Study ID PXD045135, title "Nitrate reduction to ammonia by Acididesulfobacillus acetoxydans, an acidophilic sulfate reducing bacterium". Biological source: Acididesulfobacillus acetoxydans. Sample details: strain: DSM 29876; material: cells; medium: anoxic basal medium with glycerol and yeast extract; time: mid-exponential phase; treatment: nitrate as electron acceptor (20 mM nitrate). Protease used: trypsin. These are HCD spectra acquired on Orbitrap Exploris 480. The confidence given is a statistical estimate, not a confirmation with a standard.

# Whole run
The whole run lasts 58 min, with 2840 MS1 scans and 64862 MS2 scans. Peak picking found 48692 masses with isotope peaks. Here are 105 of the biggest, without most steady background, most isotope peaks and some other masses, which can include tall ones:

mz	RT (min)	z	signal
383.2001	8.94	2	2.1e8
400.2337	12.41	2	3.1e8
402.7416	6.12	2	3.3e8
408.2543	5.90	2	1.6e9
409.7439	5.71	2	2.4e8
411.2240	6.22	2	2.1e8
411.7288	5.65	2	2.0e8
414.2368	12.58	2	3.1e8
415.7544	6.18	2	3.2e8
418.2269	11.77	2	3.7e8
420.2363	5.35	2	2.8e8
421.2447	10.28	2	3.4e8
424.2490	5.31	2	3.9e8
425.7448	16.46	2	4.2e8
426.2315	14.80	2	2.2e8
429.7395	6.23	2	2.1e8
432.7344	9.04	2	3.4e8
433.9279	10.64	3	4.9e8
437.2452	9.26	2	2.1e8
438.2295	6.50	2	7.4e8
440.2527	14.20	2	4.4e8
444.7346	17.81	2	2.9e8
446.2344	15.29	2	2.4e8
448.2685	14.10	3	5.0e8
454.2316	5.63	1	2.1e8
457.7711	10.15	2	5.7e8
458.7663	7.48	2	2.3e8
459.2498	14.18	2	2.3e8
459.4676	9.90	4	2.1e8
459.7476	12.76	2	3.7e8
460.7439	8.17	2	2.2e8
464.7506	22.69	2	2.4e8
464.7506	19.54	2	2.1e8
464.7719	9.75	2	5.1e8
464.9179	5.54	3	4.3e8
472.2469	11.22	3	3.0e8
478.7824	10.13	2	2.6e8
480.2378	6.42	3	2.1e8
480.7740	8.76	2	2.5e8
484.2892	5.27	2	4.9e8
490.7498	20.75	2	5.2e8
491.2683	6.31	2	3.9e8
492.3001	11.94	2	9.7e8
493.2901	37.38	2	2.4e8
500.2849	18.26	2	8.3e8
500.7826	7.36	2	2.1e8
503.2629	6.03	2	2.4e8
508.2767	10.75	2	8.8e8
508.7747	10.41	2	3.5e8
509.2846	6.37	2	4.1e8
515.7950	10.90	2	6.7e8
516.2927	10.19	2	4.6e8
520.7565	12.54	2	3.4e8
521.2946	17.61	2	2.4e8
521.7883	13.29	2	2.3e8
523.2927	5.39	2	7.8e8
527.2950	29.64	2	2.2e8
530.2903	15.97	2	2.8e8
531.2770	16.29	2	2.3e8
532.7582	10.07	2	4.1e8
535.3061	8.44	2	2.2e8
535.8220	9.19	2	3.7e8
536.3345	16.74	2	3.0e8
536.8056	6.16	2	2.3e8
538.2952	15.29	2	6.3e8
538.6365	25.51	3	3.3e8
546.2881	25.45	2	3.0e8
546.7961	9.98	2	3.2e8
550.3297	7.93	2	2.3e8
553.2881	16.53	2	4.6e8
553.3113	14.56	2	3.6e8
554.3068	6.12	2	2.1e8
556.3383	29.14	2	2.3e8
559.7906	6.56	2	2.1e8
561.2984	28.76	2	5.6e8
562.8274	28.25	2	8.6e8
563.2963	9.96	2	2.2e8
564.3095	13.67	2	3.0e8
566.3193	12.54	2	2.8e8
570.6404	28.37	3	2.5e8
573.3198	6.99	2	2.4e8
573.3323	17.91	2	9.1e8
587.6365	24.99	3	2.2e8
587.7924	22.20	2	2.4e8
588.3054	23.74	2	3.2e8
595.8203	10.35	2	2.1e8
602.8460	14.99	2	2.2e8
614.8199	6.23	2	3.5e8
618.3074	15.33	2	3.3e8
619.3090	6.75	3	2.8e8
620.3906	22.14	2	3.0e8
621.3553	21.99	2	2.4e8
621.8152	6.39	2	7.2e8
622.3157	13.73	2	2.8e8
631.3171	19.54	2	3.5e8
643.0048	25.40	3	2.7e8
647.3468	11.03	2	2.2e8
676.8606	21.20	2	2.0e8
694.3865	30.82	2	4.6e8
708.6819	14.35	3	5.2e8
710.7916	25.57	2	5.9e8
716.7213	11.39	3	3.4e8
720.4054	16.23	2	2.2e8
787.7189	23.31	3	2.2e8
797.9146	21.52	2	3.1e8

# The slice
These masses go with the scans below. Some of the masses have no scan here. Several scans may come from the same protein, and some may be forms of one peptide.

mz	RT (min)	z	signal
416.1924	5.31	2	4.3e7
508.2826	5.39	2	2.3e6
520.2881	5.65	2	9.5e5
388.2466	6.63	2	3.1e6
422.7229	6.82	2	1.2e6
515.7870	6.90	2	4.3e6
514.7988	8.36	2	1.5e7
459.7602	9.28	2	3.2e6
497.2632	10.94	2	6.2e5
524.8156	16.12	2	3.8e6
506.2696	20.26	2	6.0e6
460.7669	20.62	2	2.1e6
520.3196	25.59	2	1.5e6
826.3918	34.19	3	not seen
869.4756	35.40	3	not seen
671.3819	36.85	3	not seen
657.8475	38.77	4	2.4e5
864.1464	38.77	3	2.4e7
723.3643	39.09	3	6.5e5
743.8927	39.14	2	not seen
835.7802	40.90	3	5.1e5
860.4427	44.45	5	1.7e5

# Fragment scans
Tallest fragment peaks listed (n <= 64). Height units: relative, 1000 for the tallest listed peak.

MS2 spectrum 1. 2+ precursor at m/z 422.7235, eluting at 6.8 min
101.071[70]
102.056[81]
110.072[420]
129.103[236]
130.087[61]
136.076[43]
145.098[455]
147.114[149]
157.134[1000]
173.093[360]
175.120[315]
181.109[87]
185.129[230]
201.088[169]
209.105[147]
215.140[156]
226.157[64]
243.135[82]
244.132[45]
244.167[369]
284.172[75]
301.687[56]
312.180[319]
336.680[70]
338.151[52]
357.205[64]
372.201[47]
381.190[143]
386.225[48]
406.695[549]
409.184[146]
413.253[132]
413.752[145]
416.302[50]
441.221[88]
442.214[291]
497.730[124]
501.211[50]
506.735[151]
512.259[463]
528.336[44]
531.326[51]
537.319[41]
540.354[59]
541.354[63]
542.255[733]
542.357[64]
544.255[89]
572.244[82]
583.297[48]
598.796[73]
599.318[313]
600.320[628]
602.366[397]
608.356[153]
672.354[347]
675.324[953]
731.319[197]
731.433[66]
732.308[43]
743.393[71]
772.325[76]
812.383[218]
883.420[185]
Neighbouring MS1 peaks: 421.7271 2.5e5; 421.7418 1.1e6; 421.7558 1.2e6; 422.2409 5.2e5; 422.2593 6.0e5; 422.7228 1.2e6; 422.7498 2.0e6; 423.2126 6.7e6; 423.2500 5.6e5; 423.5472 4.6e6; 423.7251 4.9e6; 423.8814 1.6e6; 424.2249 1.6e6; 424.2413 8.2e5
What each peak is:
147.114 → y1
284.172 → y2
672.354 → y6
336.680 → y6++
743.393 → y7
372.201 → y7++
173.093 → b2
244.132 → b3
129.103 → y1-H2O
130.087 → y1-NH3
537.319 → y5-CH4SO
608.356 → y6-CH4SO
145.098 → a2
110.072 → immonium H
Peptide candidates:
  TAAAM[+15.9949]VHK (confidence 60%)

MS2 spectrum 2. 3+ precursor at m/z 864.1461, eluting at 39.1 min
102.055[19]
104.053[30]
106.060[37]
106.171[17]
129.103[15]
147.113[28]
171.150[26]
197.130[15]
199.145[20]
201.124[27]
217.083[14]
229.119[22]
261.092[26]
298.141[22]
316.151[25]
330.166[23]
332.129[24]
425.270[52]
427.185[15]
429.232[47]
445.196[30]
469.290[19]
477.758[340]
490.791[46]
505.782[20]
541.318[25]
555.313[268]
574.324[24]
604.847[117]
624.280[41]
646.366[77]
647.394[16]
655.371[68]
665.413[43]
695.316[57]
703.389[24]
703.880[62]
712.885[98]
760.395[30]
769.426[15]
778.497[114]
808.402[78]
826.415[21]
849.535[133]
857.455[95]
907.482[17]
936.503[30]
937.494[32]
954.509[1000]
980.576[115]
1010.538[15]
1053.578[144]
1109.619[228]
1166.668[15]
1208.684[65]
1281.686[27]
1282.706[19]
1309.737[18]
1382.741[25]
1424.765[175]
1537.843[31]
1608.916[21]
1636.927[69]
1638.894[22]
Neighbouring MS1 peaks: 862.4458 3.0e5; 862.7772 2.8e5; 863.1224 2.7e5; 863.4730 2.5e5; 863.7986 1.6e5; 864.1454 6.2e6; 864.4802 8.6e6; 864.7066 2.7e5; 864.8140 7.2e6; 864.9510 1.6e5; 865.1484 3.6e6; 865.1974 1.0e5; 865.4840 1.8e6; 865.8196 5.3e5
What each peak is:
147.113 → y1
574.324 → y5
760.395 → y6
857.455 → y7
429.232 → y7++
954.509 → y8
477.758 → y8++
1053.578 → y9
1166.668 → y10
1281.686 → y11
1382.741 → y12
199.145 → b2
469.290 → b4
665.413 → b6
778.497 → b7
849.535 → b8
425.270 → b8++
980.576 → b9
490.791 → b9++
1109.619 → b10
555.313 → b10++
1208.684 → b11
604.847 → b11++
1309.737 → b12
655.371 → b12++
1424.765 → b13
712.885 → b13++
1537.843 → b14
769.426 → b14++
1636.927 → b15
129.103 → y1-H2O
936.503 → y8-H2O
646.366 → b12-H2O++
703.880 → b13-H2O++
171.150 → a2
1608.916 → a15
197.130 → internal-PV
201.124 → internal-VT
217.083 → internal-TD
229.119 → internal-EV
261.092 → internal-ME
298.141 → internal-VTD-H2O
316.151 → internal-VTD
330.166 → internal-EVT
332.129 → internal-AME
445.196 → internal-EVTD
624.280 → internal-PPWNE
695.316 → internal-PPWNEA
102.055 → immonium E
104.053 → immonium M
Peptide candidates:
  VVNRPVIAMEVTDIVPPWNEAIK (confidence 99%)

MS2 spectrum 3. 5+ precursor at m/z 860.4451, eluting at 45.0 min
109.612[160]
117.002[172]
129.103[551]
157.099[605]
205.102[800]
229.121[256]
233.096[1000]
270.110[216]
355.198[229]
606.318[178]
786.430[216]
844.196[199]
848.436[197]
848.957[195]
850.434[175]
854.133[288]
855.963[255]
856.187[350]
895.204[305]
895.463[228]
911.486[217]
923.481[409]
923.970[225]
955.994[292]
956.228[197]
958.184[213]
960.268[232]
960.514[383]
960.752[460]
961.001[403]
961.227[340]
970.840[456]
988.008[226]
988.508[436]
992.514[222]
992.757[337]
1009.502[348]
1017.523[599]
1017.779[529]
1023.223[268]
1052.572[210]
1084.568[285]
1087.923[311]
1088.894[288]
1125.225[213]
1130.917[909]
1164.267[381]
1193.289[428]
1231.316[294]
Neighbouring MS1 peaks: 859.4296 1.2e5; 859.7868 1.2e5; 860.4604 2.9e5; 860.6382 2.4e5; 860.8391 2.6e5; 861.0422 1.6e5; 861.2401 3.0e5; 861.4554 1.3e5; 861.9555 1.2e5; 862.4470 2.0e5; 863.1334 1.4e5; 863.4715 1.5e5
What each peak is: no assignments
Peptide candidates: unknown

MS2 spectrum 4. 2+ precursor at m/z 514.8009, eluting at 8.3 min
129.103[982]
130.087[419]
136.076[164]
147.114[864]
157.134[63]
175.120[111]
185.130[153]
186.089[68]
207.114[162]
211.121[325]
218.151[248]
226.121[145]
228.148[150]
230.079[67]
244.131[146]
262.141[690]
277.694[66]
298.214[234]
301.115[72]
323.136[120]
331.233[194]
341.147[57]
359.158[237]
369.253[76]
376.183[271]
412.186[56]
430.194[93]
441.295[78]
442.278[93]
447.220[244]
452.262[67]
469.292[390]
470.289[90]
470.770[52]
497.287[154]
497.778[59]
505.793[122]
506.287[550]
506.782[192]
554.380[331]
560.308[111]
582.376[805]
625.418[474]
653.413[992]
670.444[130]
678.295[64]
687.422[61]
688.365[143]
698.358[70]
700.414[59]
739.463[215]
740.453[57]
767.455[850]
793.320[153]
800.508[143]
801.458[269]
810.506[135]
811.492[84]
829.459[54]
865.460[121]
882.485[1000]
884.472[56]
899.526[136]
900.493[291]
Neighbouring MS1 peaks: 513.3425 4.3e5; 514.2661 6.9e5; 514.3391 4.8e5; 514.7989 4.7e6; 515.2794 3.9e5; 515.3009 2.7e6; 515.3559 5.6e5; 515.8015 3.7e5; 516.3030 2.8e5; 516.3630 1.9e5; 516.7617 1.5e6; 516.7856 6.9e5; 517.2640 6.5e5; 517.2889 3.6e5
What each peak is:
147.114 → y1
262.141 → y2
376.183 → y3
447.220 → y4
560.308 → y5
688.365 → y7
801.458 → y8
228.148 → b2
469.292 → b5
582.376 → b6
653.413 → b7
767.455 → b8
882.485 → b9
129.103 → y1-H2O
130.087 → y1-NH3
244.131 → y2-H2O
359.158 → y3-NH3
430.194 → y4-NH3
470.770 → y9-NH3++
211.121 → b2-NH3
452.262 → b5-NH3
865.460 → b9-NH3
441.295 → a5
554.380 → a6
625.418 → a7
739.463 → a8
505.793 → precursor-H2O++
506.287 → precursor-NH3++
157.134 → internal-AL-CO
185.130 → internal-AL
186.089 → internal-AN
230.079 → internal-ND
301.115 → internal-AND
Peptide candidates:
  ARLGALANDK (confidence 99%)

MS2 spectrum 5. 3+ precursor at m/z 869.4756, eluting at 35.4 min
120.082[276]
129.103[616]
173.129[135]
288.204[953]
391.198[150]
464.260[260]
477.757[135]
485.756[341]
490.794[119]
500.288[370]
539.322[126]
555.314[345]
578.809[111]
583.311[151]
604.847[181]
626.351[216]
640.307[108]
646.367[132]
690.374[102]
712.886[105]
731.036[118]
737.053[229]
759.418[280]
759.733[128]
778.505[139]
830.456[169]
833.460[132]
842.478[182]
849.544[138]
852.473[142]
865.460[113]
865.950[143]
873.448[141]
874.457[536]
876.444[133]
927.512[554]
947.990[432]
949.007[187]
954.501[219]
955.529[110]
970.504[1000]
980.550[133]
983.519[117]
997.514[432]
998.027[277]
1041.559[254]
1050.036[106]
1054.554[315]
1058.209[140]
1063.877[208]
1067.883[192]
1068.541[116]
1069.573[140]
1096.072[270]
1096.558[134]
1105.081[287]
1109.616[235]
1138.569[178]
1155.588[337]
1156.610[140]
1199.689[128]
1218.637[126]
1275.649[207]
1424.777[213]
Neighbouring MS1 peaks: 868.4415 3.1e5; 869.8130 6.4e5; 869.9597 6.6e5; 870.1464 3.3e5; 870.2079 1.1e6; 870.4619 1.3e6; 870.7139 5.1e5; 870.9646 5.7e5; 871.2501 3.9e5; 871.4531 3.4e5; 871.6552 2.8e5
What each peak is:
873.448 → y7
970.504 → y8
485.756 → y8++
1069.573 → y9
778.505 → b7
849.544 → b8
490.794 → b9++
1109.616 → b10
555.314 → b10++
604.847 → b11++
1424.777 → b13
712.886 → b13++
129.103 → y1-H2O
583.311 → y10-NH3++
646.367 → b12-H2O++
Peptide candidates:
  VVNRPVIAMEVTDIVPPW[+15.9949]NEAIK (confidence 35%)

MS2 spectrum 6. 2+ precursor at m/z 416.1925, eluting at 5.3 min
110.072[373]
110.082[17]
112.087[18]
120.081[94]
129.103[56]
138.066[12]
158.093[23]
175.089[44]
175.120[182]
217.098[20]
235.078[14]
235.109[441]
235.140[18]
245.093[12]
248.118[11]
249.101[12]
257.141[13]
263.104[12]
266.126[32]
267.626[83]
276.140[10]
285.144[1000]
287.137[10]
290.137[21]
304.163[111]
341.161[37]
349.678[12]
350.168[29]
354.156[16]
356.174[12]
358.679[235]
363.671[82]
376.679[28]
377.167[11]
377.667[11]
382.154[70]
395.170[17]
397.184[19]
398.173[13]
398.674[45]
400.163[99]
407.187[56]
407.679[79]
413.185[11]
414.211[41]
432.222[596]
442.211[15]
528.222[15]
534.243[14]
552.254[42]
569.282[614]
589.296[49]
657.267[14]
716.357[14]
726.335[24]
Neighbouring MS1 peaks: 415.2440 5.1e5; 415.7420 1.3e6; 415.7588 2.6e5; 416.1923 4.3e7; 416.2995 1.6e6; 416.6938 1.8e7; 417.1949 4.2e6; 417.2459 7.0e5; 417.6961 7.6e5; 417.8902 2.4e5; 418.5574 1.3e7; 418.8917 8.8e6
What each peak is: no assignments
Peptide candidates: unassigned

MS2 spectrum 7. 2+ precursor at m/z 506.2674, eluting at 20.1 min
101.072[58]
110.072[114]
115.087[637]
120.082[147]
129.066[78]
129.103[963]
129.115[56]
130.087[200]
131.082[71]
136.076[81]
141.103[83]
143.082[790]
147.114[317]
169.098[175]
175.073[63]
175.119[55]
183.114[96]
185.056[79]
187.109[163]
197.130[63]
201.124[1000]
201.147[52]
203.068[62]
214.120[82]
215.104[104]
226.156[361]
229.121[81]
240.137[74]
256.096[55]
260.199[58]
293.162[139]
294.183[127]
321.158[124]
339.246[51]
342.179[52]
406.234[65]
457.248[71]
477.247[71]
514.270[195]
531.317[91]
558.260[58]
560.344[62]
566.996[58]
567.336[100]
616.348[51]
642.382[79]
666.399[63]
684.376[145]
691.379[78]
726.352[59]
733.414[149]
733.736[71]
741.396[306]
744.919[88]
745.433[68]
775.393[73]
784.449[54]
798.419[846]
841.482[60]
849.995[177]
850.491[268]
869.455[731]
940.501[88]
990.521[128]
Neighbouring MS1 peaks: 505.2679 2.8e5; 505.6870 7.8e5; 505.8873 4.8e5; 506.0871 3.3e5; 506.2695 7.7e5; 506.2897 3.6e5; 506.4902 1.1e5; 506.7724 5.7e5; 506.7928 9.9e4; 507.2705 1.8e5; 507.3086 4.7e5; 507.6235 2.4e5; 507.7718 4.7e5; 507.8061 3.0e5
What each peak is:
147.114 → y1
294.183 → y2
457.248 → y3
514.270 → y4
684.376 → y6
741.396 → y7
798.419 → y8
869.455 → y9
940.501 → y10
143.082 → b2
214.120 → b3
129.103 → y1-H2O
130.087 → y1-NH3
115.087 → a2
101.072 → internal-AG-CO
129.066 → internal-AG
120.082 → immonium F
136.076 → immonium Y
Peptide candidates:
  AAAGGGLGYFK (confidence 99%)

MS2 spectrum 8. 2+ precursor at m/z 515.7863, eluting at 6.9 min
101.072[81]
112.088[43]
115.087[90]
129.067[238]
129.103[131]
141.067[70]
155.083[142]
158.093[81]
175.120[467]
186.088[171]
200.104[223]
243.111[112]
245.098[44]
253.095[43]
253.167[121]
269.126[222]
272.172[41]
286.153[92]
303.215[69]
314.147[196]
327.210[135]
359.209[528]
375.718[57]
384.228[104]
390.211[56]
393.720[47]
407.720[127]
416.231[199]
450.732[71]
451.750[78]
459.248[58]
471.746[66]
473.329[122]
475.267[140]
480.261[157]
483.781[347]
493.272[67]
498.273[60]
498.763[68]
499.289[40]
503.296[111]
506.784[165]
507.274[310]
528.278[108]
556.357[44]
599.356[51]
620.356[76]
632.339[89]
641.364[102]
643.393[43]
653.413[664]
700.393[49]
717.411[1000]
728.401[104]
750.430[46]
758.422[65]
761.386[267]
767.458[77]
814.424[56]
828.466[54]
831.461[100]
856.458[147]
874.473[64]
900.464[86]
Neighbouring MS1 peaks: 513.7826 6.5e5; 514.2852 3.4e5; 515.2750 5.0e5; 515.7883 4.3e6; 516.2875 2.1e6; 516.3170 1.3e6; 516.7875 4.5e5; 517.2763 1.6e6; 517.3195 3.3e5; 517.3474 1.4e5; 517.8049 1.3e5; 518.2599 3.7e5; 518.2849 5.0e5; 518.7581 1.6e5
What each peak is:
175.120 → y1
390.211 → y3
503.296 → y4
632.339 → y5
761.386 → y6
459.248 → y7++
528.278 → b4
641.364 → b5
728.401 → b6
856.458 → b7
158.093 → y1-NH3
286.153 → y2-NH3
900.464 → y7-NH3
450.732 → y7-NH3++
253.167 → b2-NH3
828.466 → a7
506.784 → precursor-H2O++
507.274 → precursor-NH3++
101.072 → immonium Q
112.088 → immonium R-NH3
Peptide candidates:
  LREELSQR (confidence 99%)

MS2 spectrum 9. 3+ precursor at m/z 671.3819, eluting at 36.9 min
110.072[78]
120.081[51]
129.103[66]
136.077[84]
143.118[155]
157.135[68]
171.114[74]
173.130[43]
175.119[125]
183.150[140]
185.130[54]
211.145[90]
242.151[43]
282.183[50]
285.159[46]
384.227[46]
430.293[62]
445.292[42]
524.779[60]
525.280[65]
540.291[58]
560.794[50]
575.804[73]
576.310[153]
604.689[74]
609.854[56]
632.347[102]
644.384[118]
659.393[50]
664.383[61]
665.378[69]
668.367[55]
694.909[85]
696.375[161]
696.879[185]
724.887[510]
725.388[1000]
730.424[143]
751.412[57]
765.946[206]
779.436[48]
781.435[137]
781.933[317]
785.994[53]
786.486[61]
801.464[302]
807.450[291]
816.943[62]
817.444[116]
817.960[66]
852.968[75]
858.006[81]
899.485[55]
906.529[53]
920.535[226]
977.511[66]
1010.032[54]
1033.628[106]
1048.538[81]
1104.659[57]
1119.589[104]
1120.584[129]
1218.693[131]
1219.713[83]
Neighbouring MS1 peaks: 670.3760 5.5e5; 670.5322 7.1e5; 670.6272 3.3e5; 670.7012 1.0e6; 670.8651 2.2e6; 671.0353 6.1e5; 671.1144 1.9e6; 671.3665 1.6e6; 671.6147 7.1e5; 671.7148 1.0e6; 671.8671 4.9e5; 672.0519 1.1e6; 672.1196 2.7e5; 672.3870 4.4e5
What each peak is: no assignments
Peptide candidates: no confident match

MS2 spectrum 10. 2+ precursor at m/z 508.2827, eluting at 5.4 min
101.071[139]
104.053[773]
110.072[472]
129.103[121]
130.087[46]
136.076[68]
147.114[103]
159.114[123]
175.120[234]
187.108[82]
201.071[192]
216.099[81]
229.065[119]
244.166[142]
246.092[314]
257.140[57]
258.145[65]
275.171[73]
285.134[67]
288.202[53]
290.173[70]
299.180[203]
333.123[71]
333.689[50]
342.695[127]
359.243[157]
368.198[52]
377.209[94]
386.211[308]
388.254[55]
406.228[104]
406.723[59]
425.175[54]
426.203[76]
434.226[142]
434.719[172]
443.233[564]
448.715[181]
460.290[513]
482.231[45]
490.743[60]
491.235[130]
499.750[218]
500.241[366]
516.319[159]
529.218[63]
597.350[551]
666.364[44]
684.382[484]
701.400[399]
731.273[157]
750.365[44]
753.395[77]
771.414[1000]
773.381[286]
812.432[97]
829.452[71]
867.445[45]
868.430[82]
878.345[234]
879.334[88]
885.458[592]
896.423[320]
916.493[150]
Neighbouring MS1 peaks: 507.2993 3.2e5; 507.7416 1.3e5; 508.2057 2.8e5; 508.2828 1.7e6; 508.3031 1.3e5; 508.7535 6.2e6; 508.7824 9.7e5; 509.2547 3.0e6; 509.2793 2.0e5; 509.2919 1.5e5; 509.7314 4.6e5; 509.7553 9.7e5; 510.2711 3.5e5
What each peak is:
147.114 → y1
275.171 → y2
388.254 → y3
516.319 → y5
701.400 → y7
829.452 → y8
916.493 → y9
187.108 → b2
500.241 → b5
129.103 → y1-H2O
130.087 → y1-NH3
258.145 → y2-NH3
812.432 → y8-NH3
406.723 → y8-NH3++
482.231 → b5-H2O
159.114 → a2
101.071 → immonium Q
Peptide candidates:
  VSQGQGAIQK (confidence 99%)
Probably mixed in: MNSSHTALR, charge 2, m/z 508.75; its peaks: y1 175.120, b2 246.092, y2 288.202, b3 333.123, y3 359.243, y4 460.290, y5 597.350, y6 684.382, y7 771.414, y8 885.458

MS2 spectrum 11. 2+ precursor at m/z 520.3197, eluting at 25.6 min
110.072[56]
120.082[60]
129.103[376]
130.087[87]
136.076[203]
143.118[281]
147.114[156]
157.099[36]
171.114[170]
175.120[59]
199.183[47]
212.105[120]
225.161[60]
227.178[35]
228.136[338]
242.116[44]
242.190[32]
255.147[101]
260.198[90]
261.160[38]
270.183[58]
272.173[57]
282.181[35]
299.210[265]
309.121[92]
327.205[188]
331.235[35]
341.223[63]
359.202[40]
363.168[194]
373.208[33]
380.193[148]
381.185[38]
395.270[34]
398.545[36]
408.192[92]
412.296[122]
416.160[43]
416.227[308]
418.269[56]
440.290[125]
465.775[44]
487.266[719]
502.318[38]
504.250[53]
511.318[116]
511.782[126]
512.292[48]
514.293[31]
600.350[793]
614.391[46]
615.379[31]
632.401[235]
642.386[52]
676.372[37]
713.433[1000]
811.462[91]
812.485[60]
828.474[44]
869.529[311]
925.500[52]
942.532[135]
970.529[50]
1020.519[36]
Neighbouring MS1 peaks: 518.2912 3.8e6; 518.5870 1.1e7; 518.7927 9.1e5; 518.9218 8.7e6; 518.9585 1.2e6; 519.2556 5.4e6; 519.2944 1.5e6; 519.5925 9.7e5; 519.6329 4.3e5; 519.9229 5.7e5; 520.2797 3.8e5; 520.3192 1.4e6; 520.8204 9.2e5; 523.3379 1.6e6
What each peak is:
175.120 → y1
272.173 → y2
359.202 → y3
416.227 → y4
487.266 → y5
600.350 → y6
713.433 → y7
869.529 → y9
171.114 → b2
228.136 → b3
327.205 → b4
440.290 → b5
255.147 → y2-NH3
143.118 → a2
299.210 → a4
412.296 → a5
511.318 → precursor-H2O++
129.103 → internal-GV-CO
157.099 → internal-GV
199.183 → internal-LL-CO
227.178 → internal-LL
242.116 → internal-GSP
270.183 → internal-LGV
Peptide candidates:
  GLGVLLAGSPR (confidence 99%)

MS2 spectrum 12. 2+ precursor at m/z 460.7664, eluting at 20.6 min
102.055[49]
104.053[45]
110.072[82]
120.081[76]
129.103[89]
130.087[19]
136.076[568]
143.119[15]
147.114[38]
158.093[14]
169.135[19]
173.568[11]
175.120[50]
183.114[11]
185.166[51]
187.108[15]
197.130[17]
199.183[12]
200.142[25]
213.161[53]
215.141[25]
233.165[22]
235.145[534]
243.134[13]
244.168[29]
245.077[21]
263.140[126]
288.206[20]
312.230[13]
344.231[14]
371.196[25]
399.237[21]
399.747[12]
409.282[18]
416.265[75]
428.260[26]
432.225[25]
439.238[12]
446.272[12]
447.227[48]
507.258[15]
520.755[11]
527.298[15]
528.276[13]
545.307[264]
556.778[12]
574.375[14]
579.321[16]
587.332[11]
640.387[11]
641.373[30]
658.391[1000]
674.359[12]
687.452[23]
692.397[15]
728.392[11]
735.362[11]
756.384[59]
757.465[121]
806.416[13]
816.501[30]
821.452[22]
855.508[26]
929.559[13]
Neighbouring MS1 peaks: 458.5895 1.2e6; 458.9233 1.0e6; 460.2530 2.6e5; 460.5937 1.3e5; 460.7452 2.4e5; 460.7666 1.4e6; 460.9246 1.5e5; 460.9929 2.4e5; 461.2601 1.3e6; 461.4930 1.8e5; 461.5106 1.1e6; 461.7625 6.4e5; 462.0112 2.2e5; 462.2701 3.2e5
What each peak is:
175.120 → y1
288.206 → y2
416.265 → y3
545.307 → y4
658.391 → y5
757.465 → y6
263.140 → b2
158.093 → y1-NH3
399.237 → y3-NH3
527.298 → y4-H2O
528.276 → y4-NH3
640.387 → y5-H2O
641.373 → y5-NH3
728.392 → b6-H2O
235.145 → a2
215.141 → internal-LE-CO
243.134 → internal-LE
371.196 → internal-LEQ
102.055 → immonium E
136.076 → immonium Y
Peptide candidates:
  YVLEQLR (confidence 95%)
Probably mixed in: VLVPMEDEIEIKNGKK, charge 4, m/z 461.26; its peaks: y1 147.114, b2 213.161, b3 312.230, b4 409.282, y4 446.272, y5 574.375, y6 687.452, y7 816.501

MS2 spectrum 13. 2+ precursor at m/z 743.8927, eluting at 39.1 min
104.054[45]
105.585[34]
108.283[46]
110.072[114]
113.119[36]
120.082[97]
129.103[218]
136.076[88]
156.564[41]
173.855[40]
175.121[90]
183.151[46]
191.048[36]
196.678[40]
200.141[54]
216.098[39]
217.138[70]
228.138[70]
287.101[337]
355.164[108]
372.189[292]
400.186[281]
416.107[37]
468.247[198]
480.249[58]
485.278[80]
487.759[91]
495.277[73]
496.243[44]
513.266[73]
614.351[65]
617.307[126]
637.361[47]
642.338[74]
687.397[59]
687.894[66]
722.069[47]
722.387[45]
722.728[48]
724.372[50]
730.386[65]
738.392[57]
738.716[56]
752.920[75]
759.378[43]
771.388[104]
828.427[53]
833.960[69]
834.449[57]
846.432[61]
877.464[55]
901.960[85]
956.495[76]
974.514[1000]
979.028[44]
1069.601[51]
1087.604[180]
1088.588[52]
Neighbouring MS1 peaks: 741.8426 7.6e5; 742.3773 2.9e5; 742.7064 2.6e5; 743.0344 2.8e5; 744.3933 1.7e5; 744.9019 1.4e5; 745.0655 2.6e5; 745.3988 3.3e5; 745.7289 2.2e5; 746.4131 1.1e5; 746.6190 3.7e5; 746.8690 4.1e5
What each peak is:
480.249 → y4
617.307 → y5
730.386 → y6
877.464 → y7
974.514 → y8
487.759 → y8++
1087.604 → y9
287.101 → b3
400.186 → b4
513.266 → b5
642.338 → b11++
129.103 → y1-H2O
956.495 → y8-H2O
1069.601 → y9-H2O
496.243 → b5-NH3
372.189 → a4
485.278 → a5
495.277 → internal-PFLH
771.388 → internal-PFLHFE
110.072 → immonium H
120.082 → immonium F
Peptide candidates:
  GDNLLPFLHFEGK (confidence 99%)

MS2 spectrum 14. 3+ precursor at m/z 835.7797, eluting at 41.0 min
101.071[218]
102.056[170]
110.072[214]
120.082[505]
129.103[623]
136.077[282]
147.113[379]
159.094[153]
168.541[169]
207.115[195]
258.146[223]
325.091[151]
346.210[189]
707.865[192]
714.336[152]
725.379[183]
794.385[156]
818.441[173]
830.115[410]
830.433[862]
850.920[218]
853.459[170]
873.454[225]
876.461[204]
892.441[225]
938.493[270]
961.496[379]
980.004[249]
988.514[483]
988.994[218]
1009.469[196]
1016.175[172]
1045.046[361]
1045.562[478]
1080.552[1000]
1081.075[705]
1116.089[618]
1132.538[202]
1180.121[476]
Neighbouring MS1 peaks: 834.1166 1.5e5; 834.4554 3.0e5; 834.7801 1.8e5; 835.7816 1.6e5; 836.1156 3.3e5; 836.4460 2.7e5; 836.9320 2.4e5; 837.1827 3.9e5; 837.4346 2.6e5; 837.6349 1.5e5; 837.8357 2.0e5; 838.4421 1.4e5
What each peak is:
147.113 → y1
346.210 → y3
707.865 → b12++
873.454 → b15++
988.514 → b17++
1045.046 → b18++
1080.552 → b19++
1116.089 → b20++
1180.121 → b21++
129.103 → y1-H2O
258.146 → y2-NH3
980.004 → b17-NH3++
207.115 → a2
830.115 → precursor-NH3+++
101.071 → immonium Q
102.056 → immonium E
120.082 → immonium F
136.077 → immonium Y
Peptide candidates:
  AYAEEPVRNRVEAFLETLAAQK (confidence 90%)

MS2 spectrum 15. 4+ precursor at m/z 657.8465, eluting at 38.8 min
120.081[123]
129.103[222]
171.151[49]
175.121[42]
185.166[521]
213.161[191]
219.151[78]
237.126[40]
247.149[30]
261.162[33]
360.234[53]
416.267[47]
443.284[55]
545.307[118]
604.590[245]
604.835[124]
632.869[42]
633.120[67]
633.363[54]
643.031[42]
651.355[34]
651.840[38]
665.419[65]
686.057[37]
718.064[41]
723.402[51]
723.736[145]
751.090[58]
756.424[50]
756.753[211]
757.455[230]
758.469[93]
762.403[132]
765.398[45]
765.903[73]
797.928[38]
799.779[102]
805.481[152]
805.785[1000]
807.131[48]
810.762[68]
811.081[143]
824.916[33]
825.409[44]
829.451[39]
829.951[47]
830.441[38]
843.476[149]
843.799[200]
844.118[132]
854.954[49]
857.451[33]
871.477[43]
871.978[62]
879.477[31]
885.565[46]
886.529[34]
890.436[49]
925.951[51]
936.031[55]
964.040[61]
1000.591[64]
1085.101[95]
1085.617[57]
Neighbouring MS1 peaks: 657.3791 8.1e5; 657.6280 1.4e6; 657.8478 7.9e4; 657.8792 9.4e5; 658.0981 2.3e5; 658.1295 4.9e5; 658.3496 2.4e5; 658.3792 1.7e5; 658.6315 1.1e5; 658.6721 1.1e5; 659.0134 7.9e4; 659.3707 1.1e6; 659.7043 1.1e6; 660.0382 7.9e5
What each peak is:
857.451 → y7
824.916 → y14++
890.436 → y15++
925.951 → y16++
810.762 → y21+++
665.419 → b6
129.103 → y1-H2O
416.267 → b8-H2O++
171.151 → a2
Peptide candidates:
  VVNRPVIAMEVTDIVPPWNEAIK + a potassium ion in place of a proton (+37.956 Da) (site open) (confidence 40%)

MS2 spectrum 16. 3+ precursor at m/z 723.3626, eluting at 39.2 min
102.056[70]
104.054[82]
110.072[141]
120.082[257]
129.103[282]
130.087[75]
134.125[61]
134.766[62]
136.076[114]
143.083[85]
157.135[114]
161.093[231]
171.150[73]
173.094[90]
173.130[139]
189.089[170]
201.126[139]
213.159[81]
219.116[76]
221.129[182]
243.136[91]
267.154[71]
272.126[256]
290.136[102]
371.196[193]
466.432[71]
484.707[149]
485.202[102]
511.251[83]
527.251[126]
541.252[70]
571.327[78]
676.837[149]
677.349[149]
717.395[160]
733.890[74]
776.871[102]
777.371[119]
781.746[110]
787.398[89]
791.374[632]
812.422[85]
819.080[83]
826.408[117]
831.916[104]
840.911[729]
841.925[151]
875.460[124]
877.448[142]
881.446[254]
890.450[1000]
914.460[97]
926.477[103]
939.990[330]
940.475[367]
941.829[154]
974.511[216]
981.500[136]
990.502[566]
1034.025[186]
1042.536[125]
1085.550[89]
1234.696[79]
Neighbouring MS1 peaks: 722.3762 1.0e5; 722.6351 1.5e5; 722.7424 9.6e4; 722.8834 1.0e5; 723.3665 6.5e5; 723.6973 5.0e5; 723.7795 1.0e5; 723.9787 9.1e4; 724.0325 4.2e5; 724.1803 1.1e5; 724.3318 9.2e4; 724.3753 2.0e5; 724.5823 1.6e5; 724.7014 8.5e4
What each peak is:
877.448 → y7
974.511 → y8
791.374 → y14++
840.911 → y15++
890.450 → y16++
939.990 → y17++
990.502 → y18++
1034.025 → y19++
189.089 → b2
290.136 → b3
129.103 → y1-H2O
130.087 → y1-NH3
831.916 → y15-H2O++
881.446 → y16-H2O++
981.500 → y18-H2O++
272.126 → b3-H2O
371.196 → b4-H2O
161.093 → a2
173.130 → internal-TV-CO
201.126 → internal-TV
102.056 → immonium E
110.072 → immonium H
120.082 → immonium F
Peptide candidates:
  TSTVVVGGDNLLPFLHFEGK plus a calcium ion in place of two protons (+37.947 Da), site not determined (confidence 40%)

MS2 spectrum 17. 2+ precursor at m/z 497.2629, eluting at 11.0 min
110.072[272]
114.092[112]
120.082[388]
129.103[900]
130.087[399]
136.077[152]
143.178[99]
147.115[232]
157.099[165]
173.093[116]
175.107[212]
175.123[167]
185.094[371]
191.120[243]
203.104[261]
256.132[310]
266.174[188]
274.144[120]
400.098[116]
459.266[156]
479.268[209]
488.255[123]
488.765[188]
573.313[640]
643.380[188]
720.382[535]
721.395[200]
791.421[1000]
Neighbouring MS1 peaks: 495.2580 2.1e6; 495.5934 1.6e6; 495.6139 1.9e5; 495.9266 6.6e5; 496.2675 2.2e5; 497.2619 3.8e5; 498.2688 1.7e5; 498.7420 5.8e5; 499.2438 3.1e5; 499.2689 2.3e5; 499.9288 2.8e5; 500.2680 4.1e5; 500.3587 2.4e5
What each peak is:
459.266 → y4
573.313 → y5
720.382 → y6
791.421 → y7
203.104 → b2
274.144 → b3
185.094 → b2-H2O
256.132 → b3-H2O
175.107 → a2
488.255 → precursor-H2O++
173.093 → internal-TA
120.082 → immonium F
Peptide candidates:
  TTAFNAVNR (confidence 99%)

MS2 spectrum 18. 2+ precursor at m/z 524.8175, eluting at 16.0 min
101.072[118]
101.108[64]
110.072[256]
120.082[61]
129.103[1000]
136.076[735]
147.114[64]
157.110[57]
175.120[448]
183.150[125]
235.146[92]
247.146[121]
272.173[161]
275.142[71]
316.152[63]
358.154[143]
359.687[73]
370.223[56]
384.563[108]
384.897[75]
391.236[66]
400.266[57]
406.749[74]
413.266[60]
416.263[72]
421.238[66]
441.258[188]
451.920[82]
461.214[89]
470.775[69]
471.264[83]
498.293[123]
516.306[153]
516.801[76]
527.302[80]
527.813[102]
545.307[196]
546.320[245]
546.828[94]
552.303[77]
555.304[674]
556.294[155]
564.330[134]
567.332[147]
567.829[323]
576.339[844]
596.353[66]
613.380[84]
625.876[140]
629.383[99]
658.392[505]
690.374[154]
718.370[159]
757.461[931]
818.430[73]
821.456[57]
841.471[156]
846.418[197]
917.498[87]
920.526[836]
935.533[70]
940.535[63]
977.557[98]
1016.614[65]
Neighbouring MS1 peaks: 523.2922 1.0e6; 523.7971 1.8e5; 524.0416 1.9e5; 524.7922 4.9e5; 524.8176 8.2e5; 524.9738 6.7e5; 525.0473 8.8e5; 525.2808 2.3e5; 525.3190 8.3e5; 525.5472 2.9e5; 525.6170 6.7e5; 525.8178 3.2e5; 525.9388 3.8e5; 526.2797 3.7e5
Compared with scan 12, the neutral mass is about 128.10 Da heavier. The peaks in common include scan 12's y1, y3, y4, y5 and y6. Moved by the same mass: that scan's b2 to 391.236 (b3 here).
What each peak is:
175.120 → y1
416.263 → y3
545.307 → y4
658.392 → y5
757.461 → y6
920.526 → y7
391.236 → b3
157.110 → y1-H2O
275.142 → b2-NH3
101.108 → a1
516.306 → precursor-NH3++
101.072 → immonium Q
136.076 → immonium Y
Peptide candidates:
  KYVLEQLR (confidence 99%)
Probably mixed in: GYHLYVGGNGGVKPR, charge 3, m/z 525.28; its peaks: y2 272.173, b3 358.154, y3 400.266, y6 613.380, y9 841.471, y10 940.535

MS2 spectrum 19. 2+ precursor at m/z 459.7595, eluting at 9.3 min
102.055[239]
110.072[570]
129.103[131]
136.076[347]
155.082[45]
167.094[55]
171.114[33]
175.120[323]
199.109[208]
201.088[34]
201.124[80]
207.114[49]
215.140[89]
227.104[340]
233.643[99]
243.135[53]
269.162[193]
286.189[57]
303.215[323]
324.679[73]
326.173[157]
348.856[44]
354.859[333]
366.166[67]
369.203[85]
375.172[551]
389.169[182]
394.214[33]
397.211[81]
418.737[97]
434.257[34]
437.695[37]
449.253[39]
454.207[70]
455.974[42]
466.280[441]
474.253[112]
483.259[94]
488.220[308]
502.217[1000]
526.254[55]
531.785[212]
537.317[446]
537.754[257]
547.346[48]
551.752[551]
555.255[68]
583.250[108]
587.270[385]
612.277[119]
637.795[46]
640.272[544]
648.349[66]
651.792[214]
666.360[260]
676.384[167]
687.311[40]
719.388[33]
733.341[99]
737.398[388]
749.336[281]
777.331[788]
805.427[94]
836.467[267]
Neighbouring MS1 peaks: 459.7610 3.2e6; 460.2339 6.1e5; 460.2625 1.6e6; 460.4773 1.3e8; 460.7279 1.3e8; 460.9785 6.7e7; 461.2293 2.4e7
What each peak is:
175.120 → y1
303.215 → y2
434.257 → y3
547.346 → y4
676.384 → y5
805.427 → y6
243.135 → b2
286.189 → y2-NH3
394.214 → y6-H2O++
215.140 → a2
102.055 → immonium E
Peptide candidates:
  LEEIMKR (confidence 90%)

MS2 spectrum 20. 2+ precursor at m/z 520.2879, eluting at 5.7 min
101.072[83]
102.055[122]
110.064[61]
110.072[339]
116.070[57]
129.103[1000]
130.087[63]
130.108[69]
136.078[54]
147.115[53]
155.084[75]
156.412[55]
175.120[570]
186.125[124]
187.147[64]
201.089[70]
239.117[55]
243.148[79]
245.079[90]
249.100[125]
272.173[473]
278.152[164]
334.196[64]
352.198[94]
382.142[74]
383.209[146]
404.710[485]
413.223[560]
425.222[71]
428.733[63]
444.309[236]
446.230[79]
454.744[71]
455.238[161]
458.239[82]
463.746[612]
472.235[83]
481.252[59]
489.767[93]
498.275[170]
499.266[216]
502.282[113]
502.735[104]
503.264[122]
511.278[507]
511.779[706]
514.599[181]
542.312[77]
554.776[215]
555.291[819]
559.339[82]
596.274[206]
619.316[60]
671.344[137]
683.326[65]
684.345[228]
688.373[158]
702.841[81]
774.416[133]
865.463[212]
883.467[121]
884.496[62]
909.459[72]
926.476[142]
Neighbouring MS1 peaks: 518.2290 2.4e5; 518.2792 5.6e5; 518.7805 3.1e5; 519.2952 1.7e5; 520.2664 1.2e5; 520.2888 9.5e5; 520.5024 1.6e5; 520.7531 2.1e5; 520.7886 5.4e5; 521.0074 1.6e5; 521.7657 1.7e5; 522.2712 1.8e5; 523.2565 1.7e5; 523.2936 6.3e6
What each peak is:
175.120 → y1
444.309 → y3
559.339 → y4
688.373 → y5
413.223 → y6++
926.476 → y7
463.746 → y7++
352.198 → b3
481.252 → b4
596.274 → b5
865.463 → b7
542.312 → y4-NH3
671.344 → y5-NH3
404.710 → y6-NH3++
909.459 → y7-NH3
454.744 → y7-H2O++
455.238 → y7-NH3++
334.196 → b3-H2O
187.147 → a2
511.278 → precursor-H2O++
511.779 → precursor-NH3++
239.117 → internal-TH
245.079 → internal-ED
382.142 → internal-HED
102.055 → immonium E
110.072 → immonium H
Peptide candidates:
  LTHEDLRR (confidence 99%)

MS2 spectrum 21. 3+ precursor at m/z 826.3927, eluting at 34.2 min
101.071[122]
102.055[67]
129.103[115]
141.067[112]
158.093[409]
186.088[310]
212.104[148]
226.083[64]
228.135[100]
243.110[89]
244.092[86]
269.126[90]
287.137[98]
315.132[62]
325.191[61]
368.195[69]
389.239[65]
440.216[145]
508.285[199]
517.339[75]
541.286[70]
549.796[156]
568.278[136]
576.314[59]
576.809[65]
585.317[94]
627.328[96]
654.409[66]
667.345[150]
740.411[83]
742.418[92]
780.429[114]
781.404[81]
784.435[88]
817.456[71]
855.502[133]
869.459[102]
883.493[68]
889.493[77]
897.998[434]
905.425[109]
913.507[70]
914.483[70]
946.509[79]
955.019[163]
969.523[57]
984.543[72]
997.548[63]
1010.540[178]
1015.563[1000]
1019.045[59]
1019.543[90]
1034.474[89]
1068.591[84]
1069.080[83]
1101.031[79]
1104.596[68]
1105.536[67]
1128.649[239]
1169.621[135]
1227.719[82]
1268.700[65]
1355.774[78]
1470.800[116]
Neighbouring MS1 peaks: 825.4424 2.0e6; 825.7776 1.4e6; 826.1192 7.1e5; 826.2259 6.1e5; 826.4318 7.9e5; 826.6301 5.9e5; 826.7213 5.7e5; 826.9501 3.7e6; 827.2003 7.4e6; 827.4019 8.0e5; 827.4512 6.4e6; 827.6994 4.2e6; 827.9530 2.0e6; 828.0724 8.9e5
What each peak is: no assignments
Peptide candidates: unidentified
Part of the spectrum fits: NATVDKLLNEAVQNPNLDQVIPTYHKIEK, charge 4, m/z 826.95; its peaks: b2 186.088, b3 287.137, y3 389.239, y6 817.456, y8 1015.563, y9 1128.649, b11 1169.621, y11 1355.774, y12 1470.800

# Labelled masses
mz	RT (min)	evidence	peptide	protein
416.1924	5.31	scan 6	unlabelled	-
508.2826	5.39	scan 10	VSQGQGAIQK	Benzoyl-CoA reductase subunit B (A0A8S0VWT2)
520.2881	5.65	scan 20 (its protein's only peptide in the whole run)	LTHEDLRR	bis(5'-nucleosyl)-tetraphosphatase (symmetrical) (A0A8S0Y1B5) (rests on one peptide)
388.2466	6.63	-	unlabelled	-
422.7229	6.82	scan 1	TAAAM[+15.9949]VHK (uncertain)	CO dehydrogenase/acetyl-CoA synthase delta subunit (A0A8S0Y3A1), if the peptide is right
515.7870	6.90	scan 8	LREELSQR	MazG nucleotide pyrophosphohydrolase domain protein (A0A8S0W6J5)
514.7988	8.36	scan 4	ARLGALANDK	CO dehydrogenase/acetyl-CoA synthase delta subunit (A0A8S0Y3A1)
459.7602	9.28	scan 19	LEEIMKR	MazG nucleotide pyrophosphohydrolase domain protein (A0A8S0W6J5)
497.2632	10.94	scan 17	TTAFNAVNR	Uncharacterized protein (A0A8S0XX15)
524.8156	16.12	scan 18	KYVLEQLR	Benzoyl-CoA reductase subunit B (A0A8S0VWT2)
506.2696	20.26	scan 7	AAAGGGLGYFK	MazG nucleotide pyrophosphohydrolase domain protein (A0A8S0W6J5)
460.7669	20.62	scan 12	YVLEQLR	Benzoyl-CoA reductase subunit B (A0A8S0VWT2)
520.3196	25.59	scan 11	GLGVLLAGSPR	Calcium-transporting ATPase (A0A8S0Y282)
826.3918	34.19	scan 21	unlabelled	-
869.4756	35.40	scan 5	VVNRPVIAMEVTDIVPPW[+15.9949]NEAIK (only a guess)	CO dehydrogenase/acetyl-CoA synthase delta subunit (A0A8S0Y3A1), if the peptide is right
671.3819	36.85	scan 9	unlabelled	-
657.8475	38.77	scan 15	VVNRPVIAMEVTDIVPPWNEAIK, carrying a potassium ion in place of a proton (+37.956 Da) at an undetermined site (only a guess)	CO dehydrogenase/acetyl-CoA synthase delta subunit (A0A8S0Y3A1), if the peptide is right
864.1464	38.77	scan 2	VVNRPVIAMEVTDIVPPWNEAIK	CO dehydrogenase/acetyl-CoA synthase delta subunit (A0A8S0Y3A1)
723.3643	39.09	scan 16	TSTVVVGGDNLLPFLHFEGK + a calcium ion in place of two protons (+37.947 Da) (site open) (only a guess)	CO dehydrogenase/acetyl-CoA synthase delta subunit (A0A8S0Y3A1), if the peptide is right
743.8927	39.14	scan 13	GDNLLPFLHFEGK	CO dehydrogenase/acetyl-CoA synthase delta subunit (A0A8S0Y3A1)
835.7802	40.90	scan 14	AYAEEPVRNRVEAFLETLAAQK	Benzoyl-CoA reductase subunit B (A0A8S0VWT2)
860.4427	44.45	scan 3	unlabelled	-

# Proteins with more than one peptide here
- Scans 2, 4 and 13: 3 peptides of CO dehydrogenase/acetyl-CoA synthase delta subunit (DEACI_1301, A0A8S0Y3A1). These scans cover residues 37-72 and 234-243 of its 324 residues. Scans 1, 5, 15 and 16 may belong here too.
- Scans 7, 8 and 19: 3 peptides of MazG nucleotide pyrophosphohydrolase domain protein (DEACI_0533, A0A8S0W6J5). These scans cover residues 76-83, 231-237 and 347-357 of its 487 residues.
- Scans 10, 12, 14 and 18: 4 peptides of Benzoyl-CoA reductase subunit B (DEACI_1856, A0A8S0VWT2). These scans cover residues 163-170, 253-262 and 388-409 of its 409 residues.